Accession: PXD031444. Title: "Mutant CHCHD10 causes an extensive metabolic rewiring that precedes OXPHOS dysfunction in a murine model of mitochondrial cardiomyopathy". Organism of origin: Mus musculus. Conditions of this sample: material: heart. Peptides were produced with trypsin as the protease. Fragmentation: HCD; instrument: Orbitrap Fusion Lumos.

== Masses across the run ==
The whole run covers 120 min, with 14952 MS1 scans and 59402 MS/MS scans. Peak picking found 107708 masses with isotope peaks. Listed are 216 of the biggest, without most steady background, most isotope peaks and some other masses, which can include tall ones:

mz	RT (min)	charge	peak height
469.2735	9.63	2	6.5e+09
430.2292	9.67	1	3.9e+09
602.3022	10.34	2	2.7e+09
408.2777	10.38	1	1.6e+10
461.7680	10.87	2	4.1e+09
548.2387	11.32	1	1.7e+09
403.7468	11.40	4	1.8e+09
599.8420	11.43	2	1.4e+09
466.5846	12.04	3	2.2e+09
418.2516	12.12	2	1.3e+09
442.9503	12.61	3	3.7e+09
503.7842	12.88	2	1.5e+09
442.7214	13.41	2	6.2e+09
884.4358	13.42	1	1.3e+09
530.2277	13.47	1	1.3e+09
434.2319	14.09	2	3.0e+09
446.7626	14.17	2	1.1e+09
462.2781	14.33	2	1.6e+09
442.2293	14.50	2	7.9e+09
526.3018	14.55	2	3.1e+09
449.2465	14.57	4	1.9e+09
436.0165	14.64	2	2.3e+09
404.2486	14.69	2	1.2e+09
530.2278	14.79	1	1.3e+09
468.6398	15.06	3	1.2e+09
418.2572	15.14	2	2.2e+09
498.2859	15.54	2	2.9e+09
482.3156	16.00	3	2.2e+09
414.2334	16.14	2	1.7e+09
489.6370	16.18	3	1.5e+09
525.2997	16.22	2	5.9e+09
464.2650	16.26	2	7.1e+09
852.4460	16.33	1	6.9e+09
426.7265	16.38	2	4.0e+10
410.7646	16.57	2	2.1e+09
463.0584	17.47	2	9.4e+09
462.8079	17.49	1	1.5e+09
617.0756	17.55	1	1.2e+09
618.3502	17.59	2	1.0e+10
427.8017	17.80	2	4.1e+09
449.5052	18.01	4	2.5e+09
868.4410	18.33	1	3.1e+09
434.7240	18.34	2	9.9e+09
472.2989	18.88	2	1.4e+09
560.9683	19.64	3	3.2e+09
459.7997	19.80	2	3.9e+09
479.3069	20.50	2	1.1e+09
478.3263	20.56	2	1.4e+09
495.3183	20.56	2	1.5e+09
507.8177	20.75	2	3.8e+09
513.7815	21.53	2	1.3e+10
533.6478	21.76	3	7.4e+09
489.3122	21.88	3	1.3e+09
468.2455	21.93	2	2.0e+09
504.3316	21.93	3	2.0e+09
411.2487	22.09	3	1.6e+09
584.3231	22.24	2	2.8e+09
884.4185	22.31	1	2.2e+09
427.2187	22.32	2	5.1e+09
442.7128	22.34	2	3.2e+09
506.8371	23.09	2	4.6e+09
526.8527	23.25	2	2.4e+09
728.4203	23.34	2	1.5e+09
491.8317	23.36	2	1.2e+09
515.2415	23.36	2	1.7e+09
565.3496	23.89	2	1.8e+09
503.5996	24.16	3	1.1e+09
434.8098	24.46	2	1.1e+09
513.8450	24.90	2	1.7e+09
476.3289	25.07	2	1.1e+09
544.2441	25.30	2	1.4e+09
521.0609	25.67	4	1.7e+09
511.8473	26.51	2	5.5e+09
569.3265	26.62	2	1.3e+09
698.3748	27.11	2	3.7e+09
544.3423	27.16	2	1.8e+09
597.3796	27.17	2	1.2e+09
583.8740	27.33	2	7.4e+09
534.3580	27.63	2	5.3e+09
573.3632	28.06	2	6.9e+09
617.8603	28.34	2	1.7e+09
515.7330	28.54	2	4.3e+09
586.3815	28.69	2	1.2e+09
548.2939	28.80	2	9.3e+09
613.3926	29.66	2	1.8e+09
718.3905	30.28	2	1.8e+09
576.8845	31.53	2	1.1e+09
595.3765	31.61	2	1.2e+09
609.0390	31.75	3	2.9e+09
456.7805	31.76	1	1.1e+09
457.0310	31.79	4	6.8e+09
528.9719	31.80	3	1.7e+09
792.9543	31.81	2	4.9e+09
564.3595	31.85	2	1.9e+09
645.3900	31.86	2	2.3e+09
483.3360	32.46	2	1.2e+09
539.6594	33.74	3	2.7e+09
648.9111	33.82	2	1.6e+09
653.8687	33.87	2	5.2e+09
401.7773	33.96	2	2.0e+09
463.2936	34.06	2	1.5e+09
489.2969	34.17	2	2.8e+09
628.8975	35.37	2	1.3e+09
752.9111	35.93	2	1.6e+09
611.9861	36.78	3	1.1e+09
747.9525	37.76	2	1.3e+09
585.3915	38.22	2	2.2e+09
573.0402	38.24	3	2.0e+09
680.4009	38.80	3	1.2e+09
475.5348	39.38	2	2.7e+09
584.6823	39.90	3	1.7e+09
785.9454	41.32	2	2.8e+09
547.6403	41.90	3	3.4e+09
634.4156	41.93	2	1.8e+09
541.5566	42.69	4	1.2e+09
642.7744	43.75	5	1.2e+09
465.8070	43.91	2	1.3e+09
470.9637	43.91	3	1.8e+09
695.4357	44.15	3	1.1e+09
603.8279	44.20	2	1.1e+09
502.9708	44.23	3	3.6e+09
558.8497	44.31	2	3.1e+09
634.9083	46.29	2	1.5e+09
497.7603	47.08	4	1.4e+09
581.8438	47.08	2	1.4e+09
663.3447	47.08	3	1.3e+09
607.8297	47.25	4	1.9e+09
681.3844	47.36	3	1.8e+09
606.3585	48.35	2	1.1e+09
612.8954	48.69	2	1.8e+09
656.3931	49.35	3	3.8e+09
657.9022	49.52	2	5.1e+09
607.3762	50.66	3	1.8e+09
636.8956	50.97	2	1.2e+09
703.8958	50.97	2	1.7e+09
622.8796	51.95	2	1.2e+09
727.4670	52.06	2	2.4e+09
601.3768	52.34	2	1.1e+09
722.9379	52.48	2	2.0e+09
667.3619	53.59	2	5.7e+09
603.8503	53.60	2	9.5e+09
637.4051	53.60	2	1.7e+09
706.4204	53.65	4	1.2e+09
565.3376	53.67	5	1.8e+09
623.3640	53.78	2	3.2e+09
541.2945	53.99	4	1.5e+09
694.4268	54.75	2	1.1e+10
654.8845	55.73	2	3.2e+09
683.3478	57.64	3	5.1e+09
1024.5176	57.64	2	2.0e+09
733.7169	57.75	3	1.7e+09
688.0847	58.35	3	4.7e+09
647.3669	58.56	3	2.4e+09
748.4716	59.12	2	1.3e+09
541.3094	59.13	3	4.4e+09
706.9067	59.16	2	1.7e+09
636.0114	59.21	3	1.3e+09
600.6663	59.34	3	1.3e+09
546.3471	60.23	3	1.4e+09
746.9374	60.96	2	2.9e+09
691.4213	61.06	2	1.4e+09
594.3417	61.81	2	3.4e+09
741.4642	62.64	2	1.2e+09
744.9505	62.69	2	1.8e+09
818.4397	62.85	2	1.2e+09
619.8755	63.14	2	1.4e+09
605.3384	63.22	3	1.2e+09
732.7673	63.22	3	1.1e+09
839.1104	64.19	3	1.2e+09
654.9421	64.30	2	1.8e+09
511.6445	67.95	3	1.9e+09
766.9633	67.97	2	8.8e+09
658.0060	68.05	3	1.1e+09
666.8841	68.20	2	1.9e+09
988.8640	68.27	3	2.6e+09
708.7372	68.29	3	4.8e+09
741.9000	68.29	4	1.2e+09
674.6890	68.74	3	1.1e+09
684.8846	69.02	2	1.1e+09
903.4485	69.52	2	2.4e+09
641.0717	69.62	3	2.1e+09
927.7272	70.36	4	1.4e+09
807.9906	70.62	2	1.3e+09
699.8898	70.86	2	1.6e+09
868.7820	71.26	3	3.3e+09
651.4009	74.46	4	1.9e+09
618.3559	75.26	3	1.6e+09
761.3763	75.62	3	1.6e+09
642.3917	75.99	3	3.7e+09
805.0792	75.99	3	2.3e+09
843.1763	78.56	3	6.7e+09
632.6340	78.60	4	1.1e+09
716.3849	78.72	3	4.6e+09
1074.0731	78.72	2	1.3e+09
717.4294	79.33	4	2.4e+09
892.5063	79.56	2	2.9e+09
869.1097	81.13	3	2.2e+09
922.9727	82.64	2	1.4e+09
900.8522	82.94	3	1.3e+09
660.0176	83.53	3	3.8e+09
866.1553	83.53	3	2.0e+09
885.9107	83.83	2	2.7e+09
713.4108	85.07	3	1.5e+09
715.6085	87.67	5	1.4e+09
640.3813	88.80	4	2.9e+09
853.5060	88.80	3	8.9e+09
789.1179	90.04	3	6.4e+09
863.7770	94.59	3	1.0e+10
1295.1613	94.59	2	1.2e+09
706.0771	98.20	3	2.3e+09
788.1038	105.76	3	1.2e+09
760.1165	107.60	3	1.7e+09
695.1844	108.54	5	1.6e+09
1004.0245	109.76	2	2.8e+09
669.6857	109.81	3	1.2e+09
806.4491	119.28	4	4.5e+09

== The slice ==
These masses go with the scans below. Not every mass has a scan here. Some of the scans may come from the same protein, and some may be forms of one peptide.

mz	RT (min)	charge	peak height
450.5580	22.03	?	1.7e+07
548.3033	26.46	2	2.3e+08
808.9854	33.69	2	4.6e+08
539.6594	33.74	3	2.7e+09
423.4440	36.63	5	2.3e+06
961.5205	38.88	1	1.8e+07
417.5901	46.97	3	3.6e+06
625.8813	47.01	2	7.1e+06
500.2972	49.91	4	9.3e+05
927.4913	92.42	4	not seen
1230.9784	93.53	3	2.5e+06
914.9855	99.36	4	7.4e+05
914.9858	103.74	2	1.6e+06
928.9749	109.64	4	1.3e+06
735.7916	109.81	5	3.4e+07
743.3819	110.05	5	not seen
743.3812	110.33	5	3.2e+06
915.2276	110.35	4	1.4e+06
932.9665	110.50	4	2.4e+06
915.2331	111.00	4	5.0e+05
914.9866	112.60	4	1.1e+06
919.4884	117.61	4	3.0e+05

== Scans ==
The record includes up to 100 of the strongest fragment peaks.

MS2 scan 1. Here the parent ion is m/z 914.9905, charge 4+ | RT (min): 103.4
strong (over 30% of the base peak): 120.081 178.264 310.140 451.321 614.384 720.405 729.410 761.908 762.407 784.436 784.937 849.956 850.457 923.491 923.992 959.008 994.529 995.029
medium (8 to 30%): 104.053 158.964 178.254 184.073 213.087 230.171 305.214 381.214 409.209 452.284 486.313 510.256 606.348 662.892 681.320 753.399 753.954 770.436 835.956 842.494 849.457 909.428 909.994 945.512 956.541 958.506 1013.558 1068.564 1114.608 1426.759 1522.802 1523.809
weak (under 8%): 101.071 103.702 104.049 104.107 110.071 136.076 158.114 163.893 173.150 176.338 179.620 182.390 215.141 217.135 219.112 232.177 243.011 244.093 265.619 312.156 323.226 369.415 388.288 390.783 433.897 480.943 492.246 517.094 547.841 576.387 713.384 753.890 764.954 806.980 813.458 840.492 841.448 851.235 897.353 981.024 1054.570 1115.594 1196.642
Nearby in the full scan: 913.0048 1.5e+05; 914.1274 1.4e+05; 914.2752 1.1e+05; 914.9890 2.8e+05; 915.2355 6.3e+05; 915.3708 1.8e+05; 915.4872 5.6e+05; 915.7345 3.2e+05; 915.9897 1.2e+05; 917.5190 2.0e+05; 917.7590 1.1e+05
Potential peptides:
#1 [TMTpro]-FSK[TMTpro]E[Dehydrated]EIDQMFAAFPPDVTGNLDYK[TMTpro], 45%
#2 [TMTpro]-FSK[TMTpro]EE[Dehydrated]IDQMFAAFPPDVTGNLDYK[TMTpro], 45%
#3 anything else, 10%
The fragments leave the site open.
From: Myosin regulatory light chain 2, ventricular/cardiac muscle isoform (Myl2, P51667)
What each peak is for the first candidate: imm(Q) 101.071, imm(M) 104.053, imm(F) 120.081, imm(Y) 136.076, internal-PD 213.087, internal-FA 219.112, internal-DQ 244.093, whole tag 305.214, internal-PPD 310.140, internal-PDV 312.156, internal-PPDV 409.209, y1 451.321, b1 452.284, b3^2 486.313, internal-PPDVT 510.256, b5^2 606.348, y2 614.384, b6^2 662.892, y10^2 713.384, b7^2 720.405, y3 729.410, y11-17^2 753.399, y11^2 761.908, y11^2 isotope 762.407, b8^2 784.436, b8^2 isotope 784.937, b9-17^2 841.448, y4 842.494, b9^2 849.956, b9^2 isotope 850.457, b10^2 923.491, b10^2 isotope 923.992, y5 956.541, b11^2 959.008, b12^2 994.529, b12^2 isotope 995.029, y6 1013.558, y7 1114.608, y8-17 1196.642, y11 1522.802, y11 isotope 1523.809

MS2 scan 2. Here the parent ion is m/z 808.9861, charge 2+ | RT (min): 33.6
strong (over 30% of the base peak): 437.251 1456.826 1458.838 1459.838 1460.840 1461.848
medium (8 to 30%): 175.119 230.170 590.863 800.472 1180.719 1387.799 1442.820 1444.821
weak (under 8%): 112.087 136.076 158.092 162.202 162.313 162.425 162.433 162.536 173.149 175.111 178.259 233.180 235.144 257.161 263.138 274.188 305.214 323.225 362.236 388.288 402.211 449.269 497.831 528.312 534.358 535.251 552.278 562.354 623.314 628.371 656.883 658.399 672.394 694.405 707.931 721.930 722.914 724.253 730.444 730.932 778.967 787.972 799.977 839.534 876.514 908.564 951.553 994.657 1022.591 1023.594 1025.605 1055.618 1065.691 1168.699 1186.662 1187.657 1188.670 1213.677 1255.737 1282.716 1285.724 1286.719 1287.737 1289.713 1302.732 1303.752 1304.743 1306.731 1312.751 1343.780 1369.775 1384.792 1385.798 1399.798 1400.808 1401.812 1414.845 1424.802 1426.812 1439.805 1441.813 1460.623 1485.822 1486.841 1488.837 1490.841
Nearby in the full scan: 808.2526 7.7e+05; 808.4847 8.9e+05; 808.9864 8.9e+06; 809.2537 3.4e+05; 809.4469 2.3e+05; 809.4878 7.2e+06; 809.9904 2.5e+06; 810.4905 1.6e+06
Potential peptides:
#1 [TMTpro]-GSLK[TMTpro]ADYVR, 99%
From: Myosin regulatory light chain 2, ventricular/cardiac muscle isoform (Myl2, P51667)
What each peak is: imm(R-17) 112.087, imm(Y) 136.076, y1-17 158.092, y1 175.119, y2-17 257.161, y2 274.188, whole tag 305.214, b1 362.236, y3 437.251, b2 449.269, b4^2 497.831, y6^2 528.312, a3 534.358, y4-17 535.251, y4 552.278, b3 562.354, b6^2 590.863, y5 623.314, y8^2 628.371, b7^2 672.394, b8^2 721.930, precursor-18^2 799.977, precursor-17^2 800.472, b4 994.657, y6 1055.618, b5 1065.691, y7 1168.699, b6 1180.719, y8 1255.737, b7 1343.780

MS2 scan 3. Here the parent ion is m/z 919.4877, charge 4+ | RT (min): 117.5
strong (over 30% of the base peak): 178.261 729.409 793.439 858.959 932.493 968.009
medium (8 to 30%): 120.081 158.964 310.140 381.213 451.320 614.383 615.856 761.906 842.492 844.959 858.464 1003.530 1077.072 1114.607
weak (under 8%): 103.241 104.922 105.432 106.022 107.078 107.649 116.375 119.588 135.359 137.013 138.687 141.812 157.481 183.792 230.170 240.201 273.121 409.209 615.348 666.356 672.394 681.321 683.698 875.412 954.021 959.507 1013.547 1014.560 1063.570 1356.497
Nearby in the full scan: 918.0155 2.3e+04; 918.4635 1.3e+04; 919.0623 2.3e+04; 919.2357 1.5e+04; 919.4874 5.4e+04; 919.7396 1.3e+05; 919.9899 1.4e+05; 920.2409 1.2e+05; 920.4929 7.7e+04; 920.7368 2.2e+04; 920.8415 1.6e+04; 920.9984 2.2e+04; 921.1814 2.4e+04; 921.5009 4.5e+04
Potential peptides:
#1 [TMTpro]-FSK[TMTpro]EEIDQMFAAFPPDVTGNLDYK[TMTpro], 99%
From: Myosin regulatory light chain 2, ventricular/cardiac muscle isoform (Myl2, P51667)
What each peak is: imm(F) 120.081, internal-TGN 273.121, internal-PPD 310.140, internal-PPDV 409.209, y1 451.320, y2 614.383, b5^2 615.348, y3 729.409, y11^2 761.906, b8^2 793.439, y4 842.492, b9^2 858.959, b10^2 932.493, b11-17^2 959.507, b11^2 968.009, b12^2 1003.530, b13^2 1077.072, y7 1114.607

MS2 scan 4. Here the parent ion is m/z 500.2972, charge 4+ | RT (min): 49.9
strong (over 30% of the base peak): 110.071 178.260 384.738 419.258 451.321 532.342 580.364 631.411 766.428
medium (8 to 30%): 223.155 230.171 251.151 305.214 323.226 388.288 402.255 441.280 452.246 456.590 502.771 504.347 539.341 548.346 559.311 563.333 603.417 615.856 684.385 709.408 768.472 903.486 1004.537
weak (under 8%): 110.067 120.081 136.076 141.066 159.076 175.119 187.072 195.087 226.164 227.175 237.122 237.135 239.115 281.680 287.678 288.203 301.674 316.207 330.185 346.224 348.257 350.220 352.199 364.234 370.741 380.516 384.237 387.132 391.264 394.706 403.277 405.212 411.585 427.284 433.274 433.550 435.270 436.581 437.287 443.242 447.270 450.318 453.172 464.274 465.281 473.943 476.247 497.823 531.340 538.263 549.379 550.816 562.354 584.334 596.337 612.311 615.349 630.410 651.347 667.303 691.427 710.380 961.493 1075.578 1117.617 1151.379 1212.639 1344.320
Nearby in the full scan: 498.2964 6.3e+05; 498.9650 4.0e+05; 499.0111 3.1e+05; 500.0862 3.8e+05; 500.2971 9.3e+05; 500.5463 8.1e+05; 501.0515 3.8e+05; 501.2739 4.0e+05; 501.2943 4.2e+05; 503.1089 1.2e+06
Potential peptides:
#1 [TMTpro]-NLVHIITHGEEK[TMTpro], 99%
From: Myosin regulatory light chain 2, ventricular/cardiac muscle isoform (Myl2, P51667)
What each peak is: imm(H) 110.071, internal-GE-28 159.076, internal-GE 187.072, internal-HG 195.087, internal-HI-28 223.155, y1^2 226.164, internal-II 227.175, internal-VH 237.135, internal-TH 239.115, internal-HI 251.151, y2-18^2 281.680, whole tag 305.214, internal-LVH 350.220, internal-ITH 352.199, internal-HII 364.234, b4^2 384.738, a1 391.264, b8^3 411.585, b1 419.258, b5^2 441.280, y5-18^2 443.242, y1 451.321, y5^2 452.246, internal-HGEE 453.172, y9^3 456.590, internal-HIIT 465.281, b6^2 497.823, y6^2 502.771, a2 504.347, b2 532.342, b7-18^2 539.341, b7^2 548.346, y7^2 559.311, y2-18 562.354, y2-17 563.333, y2 580.364, a3 603.417, y8^2 615.856, b3 631.411, y9^2 684.385, y3 709.408, y4 766.428, b4 768.472, y5 903.486, y6 1004.537, y7 1117.617

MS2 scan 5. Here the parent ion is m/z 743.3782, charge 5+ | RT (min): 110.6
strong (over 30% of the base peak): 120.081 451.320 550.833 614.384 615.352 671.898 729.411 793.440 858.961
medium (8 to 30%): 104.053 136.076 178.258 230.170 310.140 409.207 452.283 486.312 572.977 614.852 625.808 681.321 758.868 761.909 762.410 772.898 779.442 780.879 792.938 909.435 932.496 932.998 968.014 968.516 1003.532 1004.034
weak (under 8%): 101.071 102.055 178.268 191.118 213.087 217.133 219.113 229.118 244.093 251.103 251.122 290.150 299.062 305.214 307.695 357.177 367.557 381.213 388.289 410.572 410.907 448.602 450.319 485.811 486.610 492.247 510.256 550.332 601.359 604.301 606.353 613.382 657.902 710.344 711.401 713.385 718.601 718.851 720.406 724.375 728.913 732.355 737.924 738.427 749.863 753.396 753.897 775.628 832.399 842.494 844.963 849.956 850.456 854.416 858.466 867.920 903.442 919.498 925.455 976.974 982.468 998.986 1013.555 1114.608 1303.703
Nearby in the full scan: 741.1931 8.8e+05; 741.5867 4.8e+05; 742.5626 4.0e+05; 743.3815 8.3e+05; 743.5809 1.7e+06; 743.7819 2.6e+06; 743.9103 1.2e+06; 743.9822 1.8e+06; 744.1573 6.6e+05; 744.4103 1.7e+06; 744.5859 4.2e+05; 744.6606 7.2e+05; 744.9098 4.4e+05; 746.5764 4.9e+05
Relative to scan 3, the neutral mass is about 37.93 Da heavier. The peaks in common include scan 3's b10^2, b11^2, b12^2, y1, y2, y3, y4 and y7. Moved by the same mass, divided by the ion's charge: that scan's y11^2 to 780.879.
Potential peptides:
#1 [TMTpro]-FSK[TMTpro]EEIDQMFAAFPPDVTGNLDYK[TMTpro] + a calcium ion in place of two protons (+37.947 Da) (site open), 90%
From: Myosin regulatory light chain 2, ventricular/cardiac muscle isoform (Myl2, P51667)
What each peak is: imm(Q) 101.071, imm(E) 102.055, imm(M) 104.053, imm(F) 120.081, imm(Y) 136.076, internal-FA-28 191.118, internal-FA 219.113, internal-ID 229.118, internal-DQ 244.093, internal-FAA 290.150, whole tag 305.214, y2^2 307.695, internal-IDQ 357.177, y1 451.320, b1 452.283, b3^2 486.312, b4^2 550.833, b5-18^2 606.353, y2 614.384, b5^2 615.352, b6^2 671.898, y3-18 711.401, b7-18^2 720.406, y3 729.411, y10^2 732.355, y11^2 780.879, b8^2 793.440, y4 842.494, b9-18^2 849.956, b9-17^2 850.456, y12^2 854.416, b9^2 858.961, y14^2 925.455, b10^2 932.496, b10^2 isotope 932.998, b11^2 968.014, b11^2 isotope 968.516, y15^2 998.986, b12^2 1003.532, b12^2 isotope 1004.034, y6 1013.555, y7 1114.608

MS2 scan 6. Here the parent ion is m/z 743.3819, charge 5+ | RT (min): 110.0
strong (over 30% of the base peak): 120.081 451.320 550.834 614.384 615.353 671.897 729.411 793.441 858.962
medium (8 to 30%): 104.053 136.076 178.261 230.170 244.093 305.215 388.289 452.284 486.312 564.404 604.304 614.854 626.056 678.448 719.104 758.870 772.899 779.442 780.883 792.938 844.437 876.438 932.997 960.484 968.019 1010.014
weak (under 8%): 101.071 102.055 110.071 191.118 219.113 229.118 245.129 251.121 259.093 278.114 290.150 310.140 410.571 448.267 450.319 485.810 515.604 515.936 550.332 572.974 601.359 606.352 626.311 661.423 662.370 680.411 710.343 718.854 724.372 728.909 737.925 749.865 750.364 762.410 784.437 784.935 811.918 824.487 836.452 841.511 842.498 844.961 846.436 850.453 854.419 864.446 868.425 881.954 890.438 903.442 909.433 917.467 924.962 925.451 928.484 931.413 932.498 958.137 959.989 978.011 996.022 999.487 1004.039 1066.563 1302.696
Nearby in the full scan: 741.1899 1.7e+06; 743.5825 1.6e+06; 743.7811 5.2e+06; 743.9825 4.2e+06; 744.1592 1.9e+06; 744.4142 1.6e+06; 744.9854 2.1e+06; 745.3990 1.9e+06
The same precursor as scan 5. The peaks in common include scan 5's b11^2, y1, y2, y3, y4, y11^2, y12^2 and y14^2.
Potential peptides:
#1 [TMTpro]-FSK[TMTpro]EEIDQMFAAFPPDVTGNLDYK[TMTpro] plus a calcium ion in place of two protons (+37.947 Da), site not determined, 90%
From: Myosin regulatory light chain 2, ventricular/cardiac muscle isoform (Myl2, P51667)
What each peak is: imm(Q) 101.071, imm(E) 102.055, imm(M) 104.053, imm(F) 120.081, imm(Y) 136.076, internal-FA-28 191.118, internal-FA 219.113, internal-ID 229.118, internal-DQ 244.093, internal-FP 245.129, internal-EE 259.093, internal-FAA 290.150, whole tag 305.215, y1 451.320, b1 452.284, b3^2 486.312, b4^2 550.834, b5-18^2 606.352, y2 614.384, b5^2 615.353, b6^2 671.897, y3 729.411, y11^2 780.883, b8-18^2 784.437, b8-17^2 784.935, b8^2 793.441, y4-18 824.487, y4 842.498, b9-17^2 850.453, y12^2 854.419, b9^2 858.962, y14^2 925.451, b10^2 932.498, b10^2 isotope 932.997, b11^2 968.019

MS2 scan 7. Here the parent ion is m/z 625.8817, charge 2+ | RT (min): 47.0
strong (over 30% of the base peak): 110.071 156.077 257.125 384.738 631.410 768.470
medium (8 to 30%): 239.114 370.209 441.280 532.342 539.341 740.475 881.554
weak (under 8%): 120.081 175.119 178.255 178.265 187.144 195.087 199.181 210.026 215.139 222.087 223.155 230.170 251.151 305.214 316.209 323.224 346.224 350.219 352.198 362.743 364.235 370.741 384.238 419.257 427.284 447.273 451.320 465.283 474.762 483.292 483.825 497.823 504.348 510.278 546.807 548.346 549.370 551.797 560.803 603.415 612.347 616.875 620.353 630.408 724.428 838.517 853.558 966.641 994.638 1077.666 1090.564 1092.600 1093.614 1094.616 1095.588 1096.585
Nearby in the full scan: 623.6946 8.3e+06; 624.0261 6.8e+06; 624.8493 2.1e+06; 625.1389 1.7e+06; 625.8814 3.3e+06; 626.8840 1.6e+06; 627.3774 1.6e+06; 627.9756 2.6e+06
Against scan 4, this peptide measures about 747.41 Da lighter. Recurring here: scan 4's b1, b2, b3, b4, b4^2, b5^2, b6^2 and b7^2. Shifted by that mass: that scan's y5 to 156.077 (y1 here), y6 to 257.125 (y2 here), y7 to 370.209 (y3 here).
Potential peptides:
#1 [TMTpro]-NLVHIITH, 99%
From: Myosin regulatory light chain 2, ventricular/cardiac muscle isoform (Myl2, P51667)
What each peak is: imm(H) 110.071, y1 156.077, internal-IT-28 187.144, internal-IT 215.139, internal-HI-28 223.155, y2-18 239.114, internal-HI 251.151, y2 257.125, whole tag 305.214, internal-LVH 350.219, y3-18 352.198, internal-HII 364.235, y3 370.209, b4^2 384.738, b1 419.257, b5^2 441.280, y4-18 465.283, y4 483.292, b6^2 497.823, a2 504.348, b2 532.342, b7-18^2 539.341, b7^2 548.346, a3 603.415, precursor-18^2 616.875, y5 620.353, b3 631.410, a4 740.475, b4 768.470, a5 853.558, b5 881.554, a6 966.641, b6 994.638, b7-18 1077.666

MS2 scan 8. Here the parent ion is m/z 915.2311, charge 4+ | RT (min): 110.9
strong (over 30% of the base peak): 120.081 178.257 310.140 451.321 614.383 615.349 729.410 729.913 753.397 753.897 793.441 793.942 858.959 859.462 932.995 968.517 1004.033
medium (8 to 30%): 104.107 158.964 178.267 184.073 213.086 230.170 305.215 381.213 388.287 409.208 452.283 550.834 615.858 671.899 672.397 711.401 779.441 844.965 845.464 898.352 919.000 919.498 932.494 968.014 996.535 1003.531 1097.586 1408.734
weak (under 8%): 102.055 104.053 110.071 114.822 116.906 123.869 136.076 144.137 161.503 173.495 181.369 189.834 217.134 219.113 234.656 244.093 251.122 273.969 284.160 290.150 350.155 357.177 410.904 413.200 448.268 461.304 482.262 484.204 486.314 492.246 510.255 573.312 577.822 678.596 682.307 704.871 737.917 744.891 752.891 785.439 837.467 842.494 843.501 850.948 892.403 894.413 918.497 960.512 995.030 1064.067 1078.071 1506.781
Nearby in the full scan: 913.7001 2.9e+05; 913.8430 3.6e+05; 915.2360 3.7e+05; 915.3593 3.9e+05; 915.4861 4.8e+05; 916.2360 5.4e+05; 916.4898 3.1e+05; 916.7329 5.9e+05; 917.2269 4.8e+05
Against scan 3, the neutral mass is about 17.03 Da lighter. Shared peaks include scan 3's b9^2, b10^2, b11^2, b12^2, y1, y2, y3 and y4. Moved by the same mass, divided by the ion's charge: scan 3's y7 to 1097.586, y11^2 to 753.397.
Potential peptides:
#1 [TMTpro]-FSK[TMTpro]EEIDQMFAAFPPDVTGN[Ammonia-loss]LDYK[TMTpro], 75%
#2 anything else, 25%
From: Myosin regulatory light chain 2, ventricular/cardiac muscle isoform (Myl2, P51667), if the peptide is right
What each peak is: imm(E) 102.055, imm(M) 104.053, imm(F) 120.081, imm(Y) 136.076, internal-FAA 290.150, whole tag 305.215, internal-PPD 310.140, internal-MFA 350.155, internal-IDQ 357.177, internal-PPDV 409.208, internal-PDVT 413.200, y1 451.321, b1 452.283, b3^2 486.314, internal-PPDVT 510.255, b4^2 550.834, y2 614.383, b5^2 615.349, b6^2 671.899, b6^2 isotope 672.397, y10^2 704.871, y3-18 711.401, y3 729.410, y11^2 753.397, y11^2 isotope 753.897, b8^2 793.441, b8^2 isotope 793.942, y4 842.494, y4 isotope 843.501, b9^2 858.959, b10^2 932.494, b10^2 isotope 932.995, b11^2 968.014, b11^2 isotope 968.517, b12-17^2 995.030, y6 996.535, b12^2 1003.531, y7 1097.586, y10 1408.734

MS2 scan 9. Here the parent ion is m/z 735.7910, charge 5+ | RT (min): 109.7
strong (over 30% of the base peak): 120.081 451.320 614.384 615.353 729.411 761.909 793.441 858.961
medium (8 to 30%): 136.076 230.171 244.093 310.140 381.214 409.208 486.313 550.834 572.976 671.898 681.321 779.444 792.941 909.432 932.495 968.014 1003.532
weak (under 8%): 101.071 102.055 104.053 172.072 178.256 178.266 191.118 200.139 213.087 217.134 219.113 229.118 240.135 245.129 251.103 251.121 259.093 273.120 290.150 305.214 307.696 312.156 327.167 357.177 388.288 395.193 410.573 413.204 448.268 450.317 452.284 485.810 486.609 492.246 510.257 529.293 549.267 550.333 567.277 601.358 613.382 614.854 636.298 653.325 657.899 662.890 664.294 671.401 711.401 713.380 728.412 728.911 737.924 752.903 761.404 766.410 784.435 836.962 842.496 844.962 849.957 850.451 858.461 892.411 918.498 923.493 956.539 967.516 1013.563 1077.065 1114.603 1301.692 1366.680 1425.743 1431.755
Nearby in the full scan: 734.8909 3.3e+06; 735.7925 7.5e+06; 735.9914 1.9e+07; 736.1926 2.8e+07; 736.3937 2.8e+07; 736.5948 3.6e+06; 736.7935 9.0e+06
The same neutral mass as scan 3, at another charge, but 8 min earlier. The peaks in common include scan 3's b12^2, b13^2, y1, y2, y3, y4, y7 and y11^2.
Potential peptides:
#1 [TMTpro]-FSK[TMTpro]EEIDQMFAAFPPDVTGNLDYK[TMTpro], 99%
From: Myosin regulatory light chain 2, ventricular/cardiac muscle isoform (Myl2, P51667)
What each peak is: imm(Q) 101.071, imm(E) 102.055, imm(M) 104.053, imm(F) 120.081, imm(Y) 136.076, internal-GN 172.072, internal-FA-28 191.118, internal-PD 213.087, internal-FP-28 217.134, internal-FA 219.113, internal-ID 229.118, internal-DQ 244.093, internal-FP 245.129, internal-EE 259.093, internal-TGN 273.120, internal-FAA 290.150, whole tag 305.214, y2^2 307.696, internal-PPD 310.140, internal-PDV 312.156, internal-IDQ 357.177, internal-PPDV 409.208, internal-PDVT 413.204, y1 451.320, b1 452.284, b3^2 486.313, internal-PPDVT 510.257, b4^2 550.834, internal-PPDVTG 567.277, y2 614.384, b5^2 615.353, b6-18^2 662.890, b6^2 671.898, y3-18 711.401, y10^2 713.380, y3 729.411, y11-18^2 752.903, y11^2 761.909, b8-18^2 784.435, b8^2 793.441, y4 842.496, b9-18^2 849.957, b9-17^2 850.451, b9^2 858.961, b10-18^2 923.493, b10^2 932.495, y5 956.539, b11^2 968.014, b12^2 1003.532, y6 1013.563, b13^2 1077.065, y7 1114.603

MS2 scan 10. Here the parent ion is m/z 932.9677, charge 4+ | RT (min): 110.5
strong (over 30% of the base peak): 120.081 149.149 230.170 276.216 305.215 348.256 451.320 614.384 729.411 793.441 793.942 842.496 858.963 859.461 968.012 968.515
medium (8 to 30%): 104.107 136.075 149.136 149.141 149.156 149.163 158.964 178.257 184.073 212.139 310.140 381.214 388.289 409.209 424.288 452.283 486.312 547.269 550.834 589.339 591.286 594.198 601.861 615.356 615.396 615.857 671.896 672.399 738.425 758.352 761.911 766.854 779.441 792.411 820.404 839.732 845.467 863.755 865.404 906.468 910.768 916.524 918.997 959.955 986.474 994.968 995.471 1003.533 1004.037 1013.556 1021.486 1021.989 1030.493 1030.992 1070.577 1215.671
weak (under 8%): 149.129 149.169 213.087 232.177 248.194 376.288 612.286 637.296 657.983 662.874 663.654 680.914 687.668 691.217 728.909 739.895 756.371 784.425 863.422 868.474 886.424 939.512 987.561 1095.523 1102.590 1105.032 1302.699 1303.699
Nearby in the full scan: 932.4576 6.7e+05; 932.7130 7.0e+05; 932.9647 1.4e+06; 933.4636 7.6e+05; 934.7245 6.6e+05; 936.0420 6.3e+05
Compared with scan 6, the neutral mass is about 15.97 Da heavier. Recurring here: scan 6's b3^2, b4^2, b5^2, b6^2, y1, y2, y3 and y4.
Potential peptides:
#1 [TMTpro]-FSK[TMTpro]EEIDQM[Oxidation]FAAFPPDVTGNLDYK[TMTpro] with a calcium ion in place of two protons (+37.947 Da) (unlocalised), 90%
From: Myosin regulatory light chain 2, ventricular/cardiac muscle isoform (Myl2, P51667)
What each peak is: imm(F) 120.081, imm(Y) 136.075, whole tag 305.215, internal-PPD 310.140, internal-PPDV 409.209, a1 424.288, y1 451.320, b1 452.283, b3^2 486.312, b4^2 550.834, y2 614.384, b5^2 615.356, b5^2 isotope 615.857, b6^2 671.896, b6^2 isotope 672.399, y3 729.411, y11^2 761.911, y4 842.496, y5-17 939.512, b11-17^2 986.474, y6 1013.556, b12-17^2 1021.989, b12^2 1030.493, b12^2 isotope 1030.992, b13-17^2 1095.523

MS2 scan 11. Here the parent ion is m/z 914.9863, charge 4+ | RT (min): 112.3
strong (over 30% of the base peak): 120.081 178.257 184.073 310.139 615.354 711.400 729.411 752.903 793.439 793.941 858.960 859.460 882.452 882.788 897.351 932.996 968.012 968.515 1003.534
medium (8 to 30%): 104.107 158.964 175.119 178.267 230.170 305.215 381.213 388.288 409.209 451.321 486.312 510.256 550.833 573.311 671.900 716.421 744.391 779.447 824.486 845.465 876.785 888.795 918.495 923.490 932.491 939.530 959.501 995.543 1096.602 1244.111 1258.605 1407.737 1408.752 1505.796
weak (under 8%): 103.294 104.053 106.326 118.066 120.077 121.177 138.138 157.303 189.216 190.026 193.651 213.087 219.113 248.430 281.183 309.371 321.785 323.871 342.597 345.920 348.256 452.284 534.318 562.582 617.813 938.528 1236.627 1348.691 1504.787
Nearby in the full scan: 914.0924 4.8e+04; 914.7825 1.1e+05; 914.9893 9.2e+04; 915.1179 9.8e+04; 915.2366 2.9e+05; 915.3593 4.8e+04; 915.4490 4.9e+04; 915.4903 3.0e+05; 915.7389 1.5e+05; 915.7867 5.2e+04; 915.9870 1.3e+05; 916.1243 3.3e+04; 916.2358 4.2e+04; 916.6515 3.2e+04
Compared with scan 9, this peptide measures about 18.00 Da lighter. Recurring here: that scan's b5^2, b6^2, b8^2, b9^2, b10^2, b11^2, b12^2 and y1. Moved by the same mass: that scan's y3 to 711.400, y4 to 824.486, y5 to 938.528, y6 to 995.543, y7 to 1096.602.
Potential peptides:
#1 [TMTpro]-FSK[TMTpro]EEIDQMFAAFPPDVTGNLD[Dehydrated]YK[TMTpro], 90%
From: Myosin regulatory light chain 2, ventricular/cardiac muscle isoform (Myl2, P51667)
What each peak is: imm(M) 104.053, imm(F) 120.081, internal-PD 213.087, internal-FA 219.113, whole tag 305.215, internal-PPD 310.139, internal-PPDV 409.209, y1 451.321, b1 452.284, b3^2 486.312, internal-PPDVT 510.256, b4^2 550.833, b5^2 615.354, b6^2 671.900, y3 711.400, b7^2 729.411, y11-17^2 744.391, y11^2 752.903, b8^2 793.439, b8^2 isotope 793.941, y4 824.486, b9^2 858.960, b9^2 isotope 859.460, b10-18^2 923.490, b10^2 932.491, b10^2 isotope 932.996, y5 938.528, b11-17^2 959.501, b11^2 968.012, b11^2 isotope 968.515, y6 995.543, b12^2 1003.534, y7 1096.602, y10 1407.737, y10 isotope 1408.752, y11 1504.787, y11 isotope 1505.796

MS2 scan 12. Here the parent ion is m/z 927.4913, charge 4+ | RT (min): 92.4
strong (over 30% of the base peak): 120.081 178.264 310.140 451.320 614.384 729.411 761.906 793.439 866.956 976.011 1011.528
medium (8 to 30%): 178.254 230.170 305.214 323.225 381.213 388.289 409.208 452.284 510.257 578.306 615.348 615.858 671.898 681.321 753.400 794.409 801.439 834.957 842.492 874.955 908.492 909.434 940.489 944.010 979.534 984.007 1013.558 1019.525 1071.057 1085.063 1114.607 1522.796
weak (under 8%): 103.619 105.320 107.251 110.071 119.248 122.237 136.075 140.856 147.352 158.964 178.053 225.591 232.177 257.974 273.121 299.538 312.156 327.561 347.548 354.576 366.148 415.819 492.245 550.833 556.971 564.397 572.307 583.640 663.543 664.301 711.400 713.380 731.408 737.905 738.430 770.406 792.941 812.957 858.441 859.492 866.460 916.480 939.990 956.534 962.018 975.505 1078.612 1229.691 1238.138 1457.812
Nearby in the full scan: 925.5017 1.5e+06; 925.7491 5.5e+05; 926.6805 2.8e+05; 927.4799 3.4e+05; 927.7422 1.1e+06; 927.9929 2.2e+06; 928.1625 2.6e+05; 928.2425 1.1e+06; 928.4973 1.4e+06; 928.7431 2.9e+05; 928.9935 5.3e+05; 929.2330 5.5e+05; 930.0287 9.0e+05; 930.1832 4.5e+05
Against scan 3, this peptide measures about 32.01 Da heavier. The peaks in common include scan 3's b8^2, y1, y2, y3, y4, y7 and y11^2. Moved by the same mass, divided by the ion's charge: scan 3's b9^2 to 874.955, b11^2 to 984.007, b12^2 to 1019.525.
Potential peptides:
#1 [TMTpro]-FSK[TMTpro]EEIDQM[Dioxidation]FAAFPPDVTGNLDYK[TMTpro], 90%
From: Myosin regulatory light chain 2, ventricular/cardiac muscle isoform (Myl2, P51667)
What each peak is: imm(F) 120.081, imm(Y) 136.075, internal-TGN 273.121, whole tag 305.214, internal-PPD 310.140, internal-PDV 312.156, internal-PPDV 409.208, y1 451.320, b1 452.284, internal-PPDVT 510.257, b4^2 550.833, y2 614.384, b6^2 671.898, y3-18 711.400, y10^2 713.380, y3 729.411, y11-17^2 753.400, y11^2 761.906, b8^2 793.439, y4 842.492, b9^2 874.955, y5 956.534, b11^2 984.007, y6 1013.558, b12^2 1019.525, y7 1114.607, b5 1229.691, b7 1457.812, y11 1522.796

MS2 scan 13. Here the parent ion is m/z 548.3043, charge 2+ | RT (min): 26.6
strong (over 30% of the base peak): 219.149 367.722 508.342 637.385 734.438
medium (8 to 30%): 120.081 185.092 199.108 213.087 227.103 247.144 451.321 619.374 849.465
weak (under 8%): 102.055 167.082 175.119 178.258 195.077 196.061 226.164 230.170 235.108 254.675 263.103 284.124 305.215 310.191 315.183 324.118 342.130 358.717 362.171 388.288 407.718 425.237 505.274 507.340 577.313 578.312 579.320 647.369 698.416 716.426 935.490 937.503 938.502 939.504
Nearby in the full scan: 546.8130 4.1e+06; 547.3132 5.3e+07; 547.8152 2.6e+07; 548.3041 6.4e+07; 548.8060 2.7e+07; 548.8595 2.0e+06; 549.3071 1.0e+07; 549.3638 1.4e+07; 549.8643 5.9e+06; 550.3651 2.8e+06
Potential peptides:
#1 VFDPEGK[TMTpro], 98%
From: Myosin regulatory light chain 2, ventricular/cardiac muscle isoform (Myl2, P51667)
What each peak is: imm(E) 102.055, imm(F) 120.081, internal-DP-28 185.092, internal-PE-28 199.108, internal-DP 213.087, a2 219.149, internal-PE 227.103, internal-FD-28 235.108, b2 247.144, internal-FD 263.103, internal-PEG 284.124, whole tag 305.215, internal-DPE-18 324.118, internal-DPE 342.130, y4-18^2 358.717, b3 362.171, y4^2 367.722, y5^2 425.237, y1 451.321, y2 508.342, y3-18 619.374, y3 637.385, y4-18 716.426, y4 734.438, y5 849.465

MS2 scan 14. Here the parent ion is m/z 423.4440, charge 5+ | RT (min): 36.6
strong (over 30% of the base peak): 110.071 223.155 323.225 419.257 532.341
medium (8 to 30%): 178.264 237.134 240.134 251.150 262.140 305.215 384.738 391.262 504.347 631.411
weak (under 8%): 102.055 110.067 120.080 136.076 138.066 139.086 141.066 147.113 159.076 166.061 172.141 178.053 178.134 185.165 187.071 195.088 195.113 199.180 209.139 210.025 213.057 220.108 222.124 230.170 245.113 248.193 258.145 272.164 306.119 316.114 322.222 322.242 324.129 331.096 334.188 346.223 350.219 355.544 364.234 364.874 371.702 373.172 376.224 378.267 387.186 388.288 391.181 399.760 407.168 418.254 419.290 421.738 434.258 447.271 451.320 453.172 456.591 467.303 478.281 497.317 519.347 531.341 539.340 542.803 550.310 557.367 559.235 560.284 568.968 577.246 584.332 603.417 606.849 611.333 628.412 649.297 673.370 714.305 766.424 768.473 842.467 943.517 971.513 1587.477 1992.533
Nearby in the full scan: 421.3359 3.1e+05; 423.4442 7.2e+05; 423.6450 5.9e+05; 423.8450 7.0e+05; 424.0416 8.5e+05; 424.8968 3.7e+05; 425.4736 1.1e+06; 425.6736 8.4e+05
Compared with scan 4, the neutral mass is about 115.02 Da heavier. Recurring here: scan 4's b1, b2, b3, b4 and b4^2. Moved by the same mass, divided by the ion's charge: scan 4's y6^2 to 560.284 (y7^2 here), y8^2 to 673.370 (y9^2 here).
Potential peptides:
#1 [TMTpro]-NLVHIITHGEEK[TMTpro]D, 90%
From: Myosin regulatory light chain 2, ventricular/cardiac muscle isoform (Myl2, P51667)
What each peak is: imm(E) 102.055, imm(H) 110.071, internal-GE-28 159.076, internal-GE 187.071, internal-HG 195.088, internal-VH-28 209.139, internal-HI-28 223.155, internal-VH 237.134, internal-HI 251.150, whole tag 305.215, internal-HGE-18 306.119, internal-GEE 316.114, internal-HGE 324.129, internal-LVH 350.219, internal-HII 364.234, b4-17^2 376.224, b4^2 384.738, a1 391.262, b1 419.257, internal-HGEE 453.172, a2 504.347, b2 532.341, b7-18^2 539.340, y7^2 560.284, a3 603.417, b3 631.411, y9^2 673.370, b4 768.473

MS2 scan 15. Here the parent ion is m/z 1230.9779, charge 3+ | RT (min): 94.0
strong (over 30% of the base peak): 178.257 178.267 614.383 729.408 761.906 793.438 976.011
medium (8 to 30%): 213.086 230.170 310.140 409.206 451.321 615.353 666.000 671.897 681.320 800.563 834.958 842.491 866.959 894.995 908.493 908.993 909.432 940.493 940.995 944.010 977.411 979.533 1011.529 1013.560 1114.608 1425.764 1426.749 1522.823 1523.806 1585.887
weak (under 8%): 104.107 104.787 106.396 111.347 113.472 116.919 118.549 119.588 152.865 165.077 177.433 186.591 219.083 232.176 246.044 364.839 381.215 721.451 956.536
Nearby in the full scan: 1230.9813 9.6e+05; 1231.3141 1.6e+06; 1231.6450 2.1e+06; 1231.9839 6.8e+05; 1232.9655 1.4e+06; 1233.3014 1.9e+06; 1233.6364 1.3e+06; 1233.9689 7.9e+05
Against scan 3, the neutral mass is about 15.99 Da heavier. The peaks in common include scan 3's b5^2, b8^2, y1, y2, y3, y4, y7 and y11^2. Shifted by that mass, divided by the ion's charge: scan 3's b9^2 to 866.959, b10^2 to 940.493, b11^2 to 976.011, b12^2 to 1011.529.
Potential peptides:
#1 [TMTpro]-FSK[TMTpro]EEIDQM[Oxidation]FAAFPPDVTGNLDYK[TMTpro], 99%
From: Myosin regulatory light chain 2, ventricular/cardiac muscle isoform (Myl2, P51667)
What each peak is: internal-PD 213.086, internal-PPD 310.140, internal-PPDV 409.206, y1 451.321, y2 614.383, b5^2 615.353, b6^2 671.897, y3 729.408, y11^2 761.906, b8^2 793.438, y4 842.491, b9^2 866.959, b10^2 940.493, b10^2 isotope 940.995, y5 956.536, b11^2 976.011, b12^2 1011.529, y6 1013.560, y7 1114.608, y10 1425.764, y11 1522.823, b8 1585.887

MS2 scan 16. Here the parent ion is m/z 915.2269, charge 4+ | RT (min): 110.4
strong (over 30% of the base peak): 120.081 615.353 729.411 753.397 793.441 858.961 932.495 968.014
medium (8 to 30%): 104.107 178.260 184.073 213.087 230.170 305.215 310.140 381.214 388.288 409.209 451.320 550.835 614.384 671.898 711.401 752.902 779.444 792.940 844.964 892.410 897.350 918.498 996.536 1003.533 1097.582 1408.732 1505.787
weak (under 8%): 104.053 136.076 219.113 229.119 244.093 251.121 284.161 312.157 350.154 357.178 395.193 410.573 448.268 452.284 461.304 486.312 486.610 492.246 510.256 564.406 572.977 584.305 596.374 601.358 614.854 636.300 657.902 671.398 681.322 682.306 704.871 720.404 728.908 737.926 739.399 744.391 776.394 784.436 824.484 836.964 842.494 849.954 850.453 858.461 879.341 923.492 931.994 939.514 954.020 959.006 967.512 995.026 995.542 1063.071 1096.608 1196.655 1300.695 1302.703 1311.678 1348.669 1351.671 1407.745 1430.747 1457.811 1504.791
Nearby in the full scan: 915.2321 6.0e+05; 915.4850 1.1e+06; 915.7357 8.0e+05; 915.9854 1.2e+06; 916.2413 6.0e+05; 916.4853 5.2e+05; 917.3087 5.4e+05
Relative to scan 9, the neutral mass is about 17.04 Da lighter. Recurring here: that scan's b9^2, b10^2, b11^2, b12^2, y1, y2, y3 and y4. Shifted by that mass, divided by the ion's charge: scan 9's y5 to 939.514, y6 to 996.536, y7 to 1097.582, y10^2 to 704.871, y11^2 to 753.397.
Potential peptides:
#1 [TMTpro]-FSK[TMTpro]EEIDQMFAAFPPDVTGN[Ammonia-loss]LDYK[TMTpro], 70%
#2 anything else, 30%
From: Myosin regulatory light chain 2, ventricular/cardiac muscle isoform (Myl2, P51667), if the peptide is right
What each peak is: imm(M) 104.053, imm(F) 120.081, imm(Y) 136.076, internal-PD 213.087, internal-FA 219.113, internal-ID 229.119, internal-DQ 244.093, whole tag 305.215, internal-PPD 310.140, internal-PDV 312.157, internal-MFA 350.154, internal-IDQ 357.178, internal-PPDV 409.209, y1 451.320, b1 452.284, b3^2 486.312, internal-PPDVT 510.256, b4^2 550.835, y2-18 596.374, y2 614.384, b5^2 615.353, b6^2 671.898, y10^2 704.871, y3-18 711.401, b7-18^2 720.404, y3 729.411, y11-18^2 744.391, y11^2 753.397, b8-18^2 784.436, b8^2 793.441, y4-18 824.484, y4 842.494, b9-18^2 849.954, b9-17^2 850.453, b9^2 858.961, b10-18^2 923.492, b10^2 932.495, y5 939.514, b11-18^2 959.006, b11^2 968.014, b12-17^2 995.026, y6 996.536, b12^2 1003.533, y7 1097.582, y8 1196.655, y9 1311.678, y10 1408.732, b7 1457.811, y11 1505.787

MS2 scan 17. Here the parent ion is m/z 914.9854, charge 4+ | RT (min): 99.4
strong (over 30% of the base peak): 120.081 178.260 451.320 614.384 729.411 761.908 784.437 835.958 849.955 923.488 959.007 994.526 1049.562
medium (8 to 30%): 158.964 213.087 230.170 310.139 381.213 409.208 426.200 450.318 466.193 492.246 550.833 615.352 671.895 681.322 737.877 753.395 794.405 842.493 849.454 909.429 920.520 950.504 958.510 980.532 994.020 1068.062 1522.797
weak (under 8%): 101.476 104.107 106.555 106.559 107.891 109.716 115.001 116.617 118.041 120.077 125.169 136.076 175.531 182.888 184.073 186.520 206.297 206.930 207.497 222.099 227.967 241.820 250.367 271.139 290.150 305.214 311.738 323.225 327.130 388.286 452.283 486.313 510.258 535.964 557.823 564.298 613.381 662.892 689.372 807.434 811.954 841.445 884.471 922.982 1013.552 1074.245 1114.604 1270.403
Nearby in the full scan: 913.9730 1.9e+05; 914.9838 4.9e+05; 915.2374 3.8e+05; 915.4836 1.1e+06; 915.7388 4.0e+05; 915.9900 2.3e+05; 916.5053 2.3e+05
The same precursor as scan 11, but 13 min earlier. A modification may sit on another residue here, which would move the fragments between the two sites. Shared peaks include scan 11's b1, b3^2, b4^2, b5^2, b6^2 and y1.
Potential peptides:
#1 [TMTpro]-FSK[TMTpro]EEID[Dehydrated]QMFAAFPPDVTGNLDYK[TMTpro], 85%
#2 anything else, 15%
From: Myosin regulatory light chain 2, ventricular/cardiac muscle isoform (Myl2, P51667)
What each peak is: imm(F) 120.081, imm(Y) 136.076, internal-PD 213.087, internal-FAA 290.150, whole tag 305.214, internal-PPD 310.139, internal-PPDV 409.208, y1 451.320, b1 452.283, b3^2 486.313, internal-PPDVT 510.258, b4^2 550.833, y2 614.384, b5^2 615.352, b6-18^2 662.892, b6^2 671.895, y3 729.411, y11-17^2 753.395, y11^2 761.908, b8^2 784.437, b9-17^2 841.445, y4 842.493, b9^2 849.955, b10^2 923.488, b11^2 959.007, b12^2 994.526, y6 1013.552, b13^2 1068.062, y7 1114.604, y11 1522.797

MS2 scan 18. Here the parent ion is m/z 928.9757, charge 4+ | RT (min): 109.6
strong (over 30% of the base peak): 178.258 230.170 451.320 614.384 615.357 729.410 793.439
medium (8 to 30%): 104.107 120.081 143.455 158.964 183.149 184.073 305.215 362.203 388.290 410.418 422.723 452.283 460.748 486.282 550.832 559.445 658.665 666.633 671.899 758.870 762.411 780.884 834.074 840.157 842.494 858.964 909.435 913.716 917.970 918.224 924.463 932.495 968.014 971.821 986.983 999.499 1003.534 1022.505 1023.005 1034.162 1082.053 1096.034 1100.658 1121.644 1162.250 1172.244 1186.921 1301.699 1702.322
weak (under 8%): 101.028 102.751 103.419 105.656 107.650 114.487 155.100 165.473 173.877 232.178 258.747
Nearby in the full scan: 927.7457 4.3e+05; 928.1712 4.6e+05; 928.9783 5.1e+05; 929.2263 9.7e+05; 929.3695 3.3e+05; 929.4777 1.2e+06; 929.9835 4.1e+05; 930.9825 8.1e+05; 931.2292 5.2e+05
Potential peptides:
#1 [TMTpro]-FSK[TMTpro]EEIDQM[Oxidation]FAAFPPDVTGNLDYK[TMTpro], carrying a sodium ion in place of a proton (+21.982 Da) at an undetermined site, 35%
#2 anything else, 65%
From: Myosin regulatory light chain 2, ventricular/cardiac muscle isoform (Myl2, P51667), if the peptide is right
What each peak is: imm(F) 120.081, whole tag 305.215, y1 451.320, b1 452.283, b4^2 550.832, y2 614.384, b5^2 615.357, b6^2 671.899, y3 729.410, y4 842.494, b4 1100.658

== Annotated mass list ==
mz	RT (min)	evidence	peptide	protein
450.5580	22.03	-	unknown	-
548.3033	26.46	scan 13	VFDPEGK[TMTpro]	Myl2
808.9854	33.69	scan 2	[TMTpro]-GSLK[TMTpro]ADYVR	Myl2
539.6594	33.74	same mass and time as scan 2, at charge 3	[TMTpro]-GSLK[TMTpro]ADYVR	Myl2
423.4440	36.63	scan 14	[TMTpro]-NLVHIITHGEEK[TMTpro]D	Myl2
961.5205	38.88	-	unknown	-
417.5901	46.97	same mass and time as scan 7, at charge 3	[TMTpro]-NLVHIITH	Myl2
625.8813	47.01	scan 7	[TMTpro]-NLVHIITH	Myl2
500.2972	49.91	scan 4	[TMTpro]-NLVHIITHGEEK[TMTpro]	Myl2
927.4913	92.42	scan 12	[TMTpro]-FSK[TMTpro]EEIDQM[Dioxidation]FAAFPPDVTGNLDYK[TMTpro]	Myl2
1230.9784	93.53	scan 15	[TMTpro]-FSK[TMTpro]EEIDQM[Oxidation]FAAFPPDVTGNLDYK[TMTpro]	Myl2
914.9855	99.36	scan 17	[TMTpro]-FSK[TMTpro]EEID[Dehydrated]QMFAAFPPDVTGNLDYK[TMTpro]	Myl2
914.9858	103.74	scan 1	[TMTpro]-FSK[TMTpro]E[Dehydrated]EIDQMFAAFPPDVTGNLDYK[TMTpro] (site uncertain)	Myl2
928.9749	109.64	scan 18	[TMTpro]-FSK[TMTpro]EEIDQM[Oxidation]FAAFPPDVTGNLDYK[TMTpro] with a sodium ion in place of a proton (+21.982 Da); the site is not settled (only a guess)	Myl2, if the peptide is right
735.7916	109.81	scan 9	[TMTpro]-FSK[TMTpro]EEIDQMFAAFPPDVTGNLDYK[TMTpro]	Myl2
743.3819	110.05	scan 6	[TMTpro]-FSK[TMTpro]EEIDQMFAAFPPDVTGNLDYK[TMTpro] and a calcium ion in place of two protons (+37.947 Da), position not fixed by the fragments	Myl2
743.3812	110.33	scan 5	[TMTpro]-FSK[TMTpro]EEIDQMFAAFPPDVTGNLDYK[TMTpro] with a calcium ion in place of two protons (+37.947 Da) (unlocalised)	Myl2
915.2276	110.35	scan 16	[TMTpro]-FSK[TMTpro]EEIDQMFAAFPPDVTGN[Ammonia-loss]LDYK[TMTpro] (uncertain)	Myl2, if the peptide is right
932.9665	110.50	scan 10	[TMTpro]-FSK[TMTpro]EEIDQM[Oxidation]FAAFPPDVTGNLDYK[TMTpro] plus a calcium ion in place of two protons (+37.947 Da), site not determined	Myl2
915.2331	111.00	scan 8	[TMTpro]-FSK[TMTpro]EEIDQMFAAFPPDVTGN[Ammonia-loss]LDYK[TMTpro] (uncertain)	Myl2, if the peptide is right
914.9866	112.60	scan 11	[TMTpro]-FSK[TMTpro]EEIDQMFAAFPPDVTGNLD[Dehydrated]YK[TMTpro]	Myl2
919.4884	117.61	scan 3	[TMTpro]-FSK[TMTpro]EEIDQMFAAFPPDVTGNLDYK[TMTpro]	Myl2

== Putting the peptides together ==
- Scans 1, 2, 3, 4, 5, 6, 7, 9, 10, 11, 12, 13, 14, 15 and 17: 6 peptides of Myosin regulatory light chain 2, ventricular/cardiac muscle isoform (Myl2, P51667). These scans cover residues 105-120 and 130-166 of its 166 residues. Scans 8, 16 and 18 may belong here too.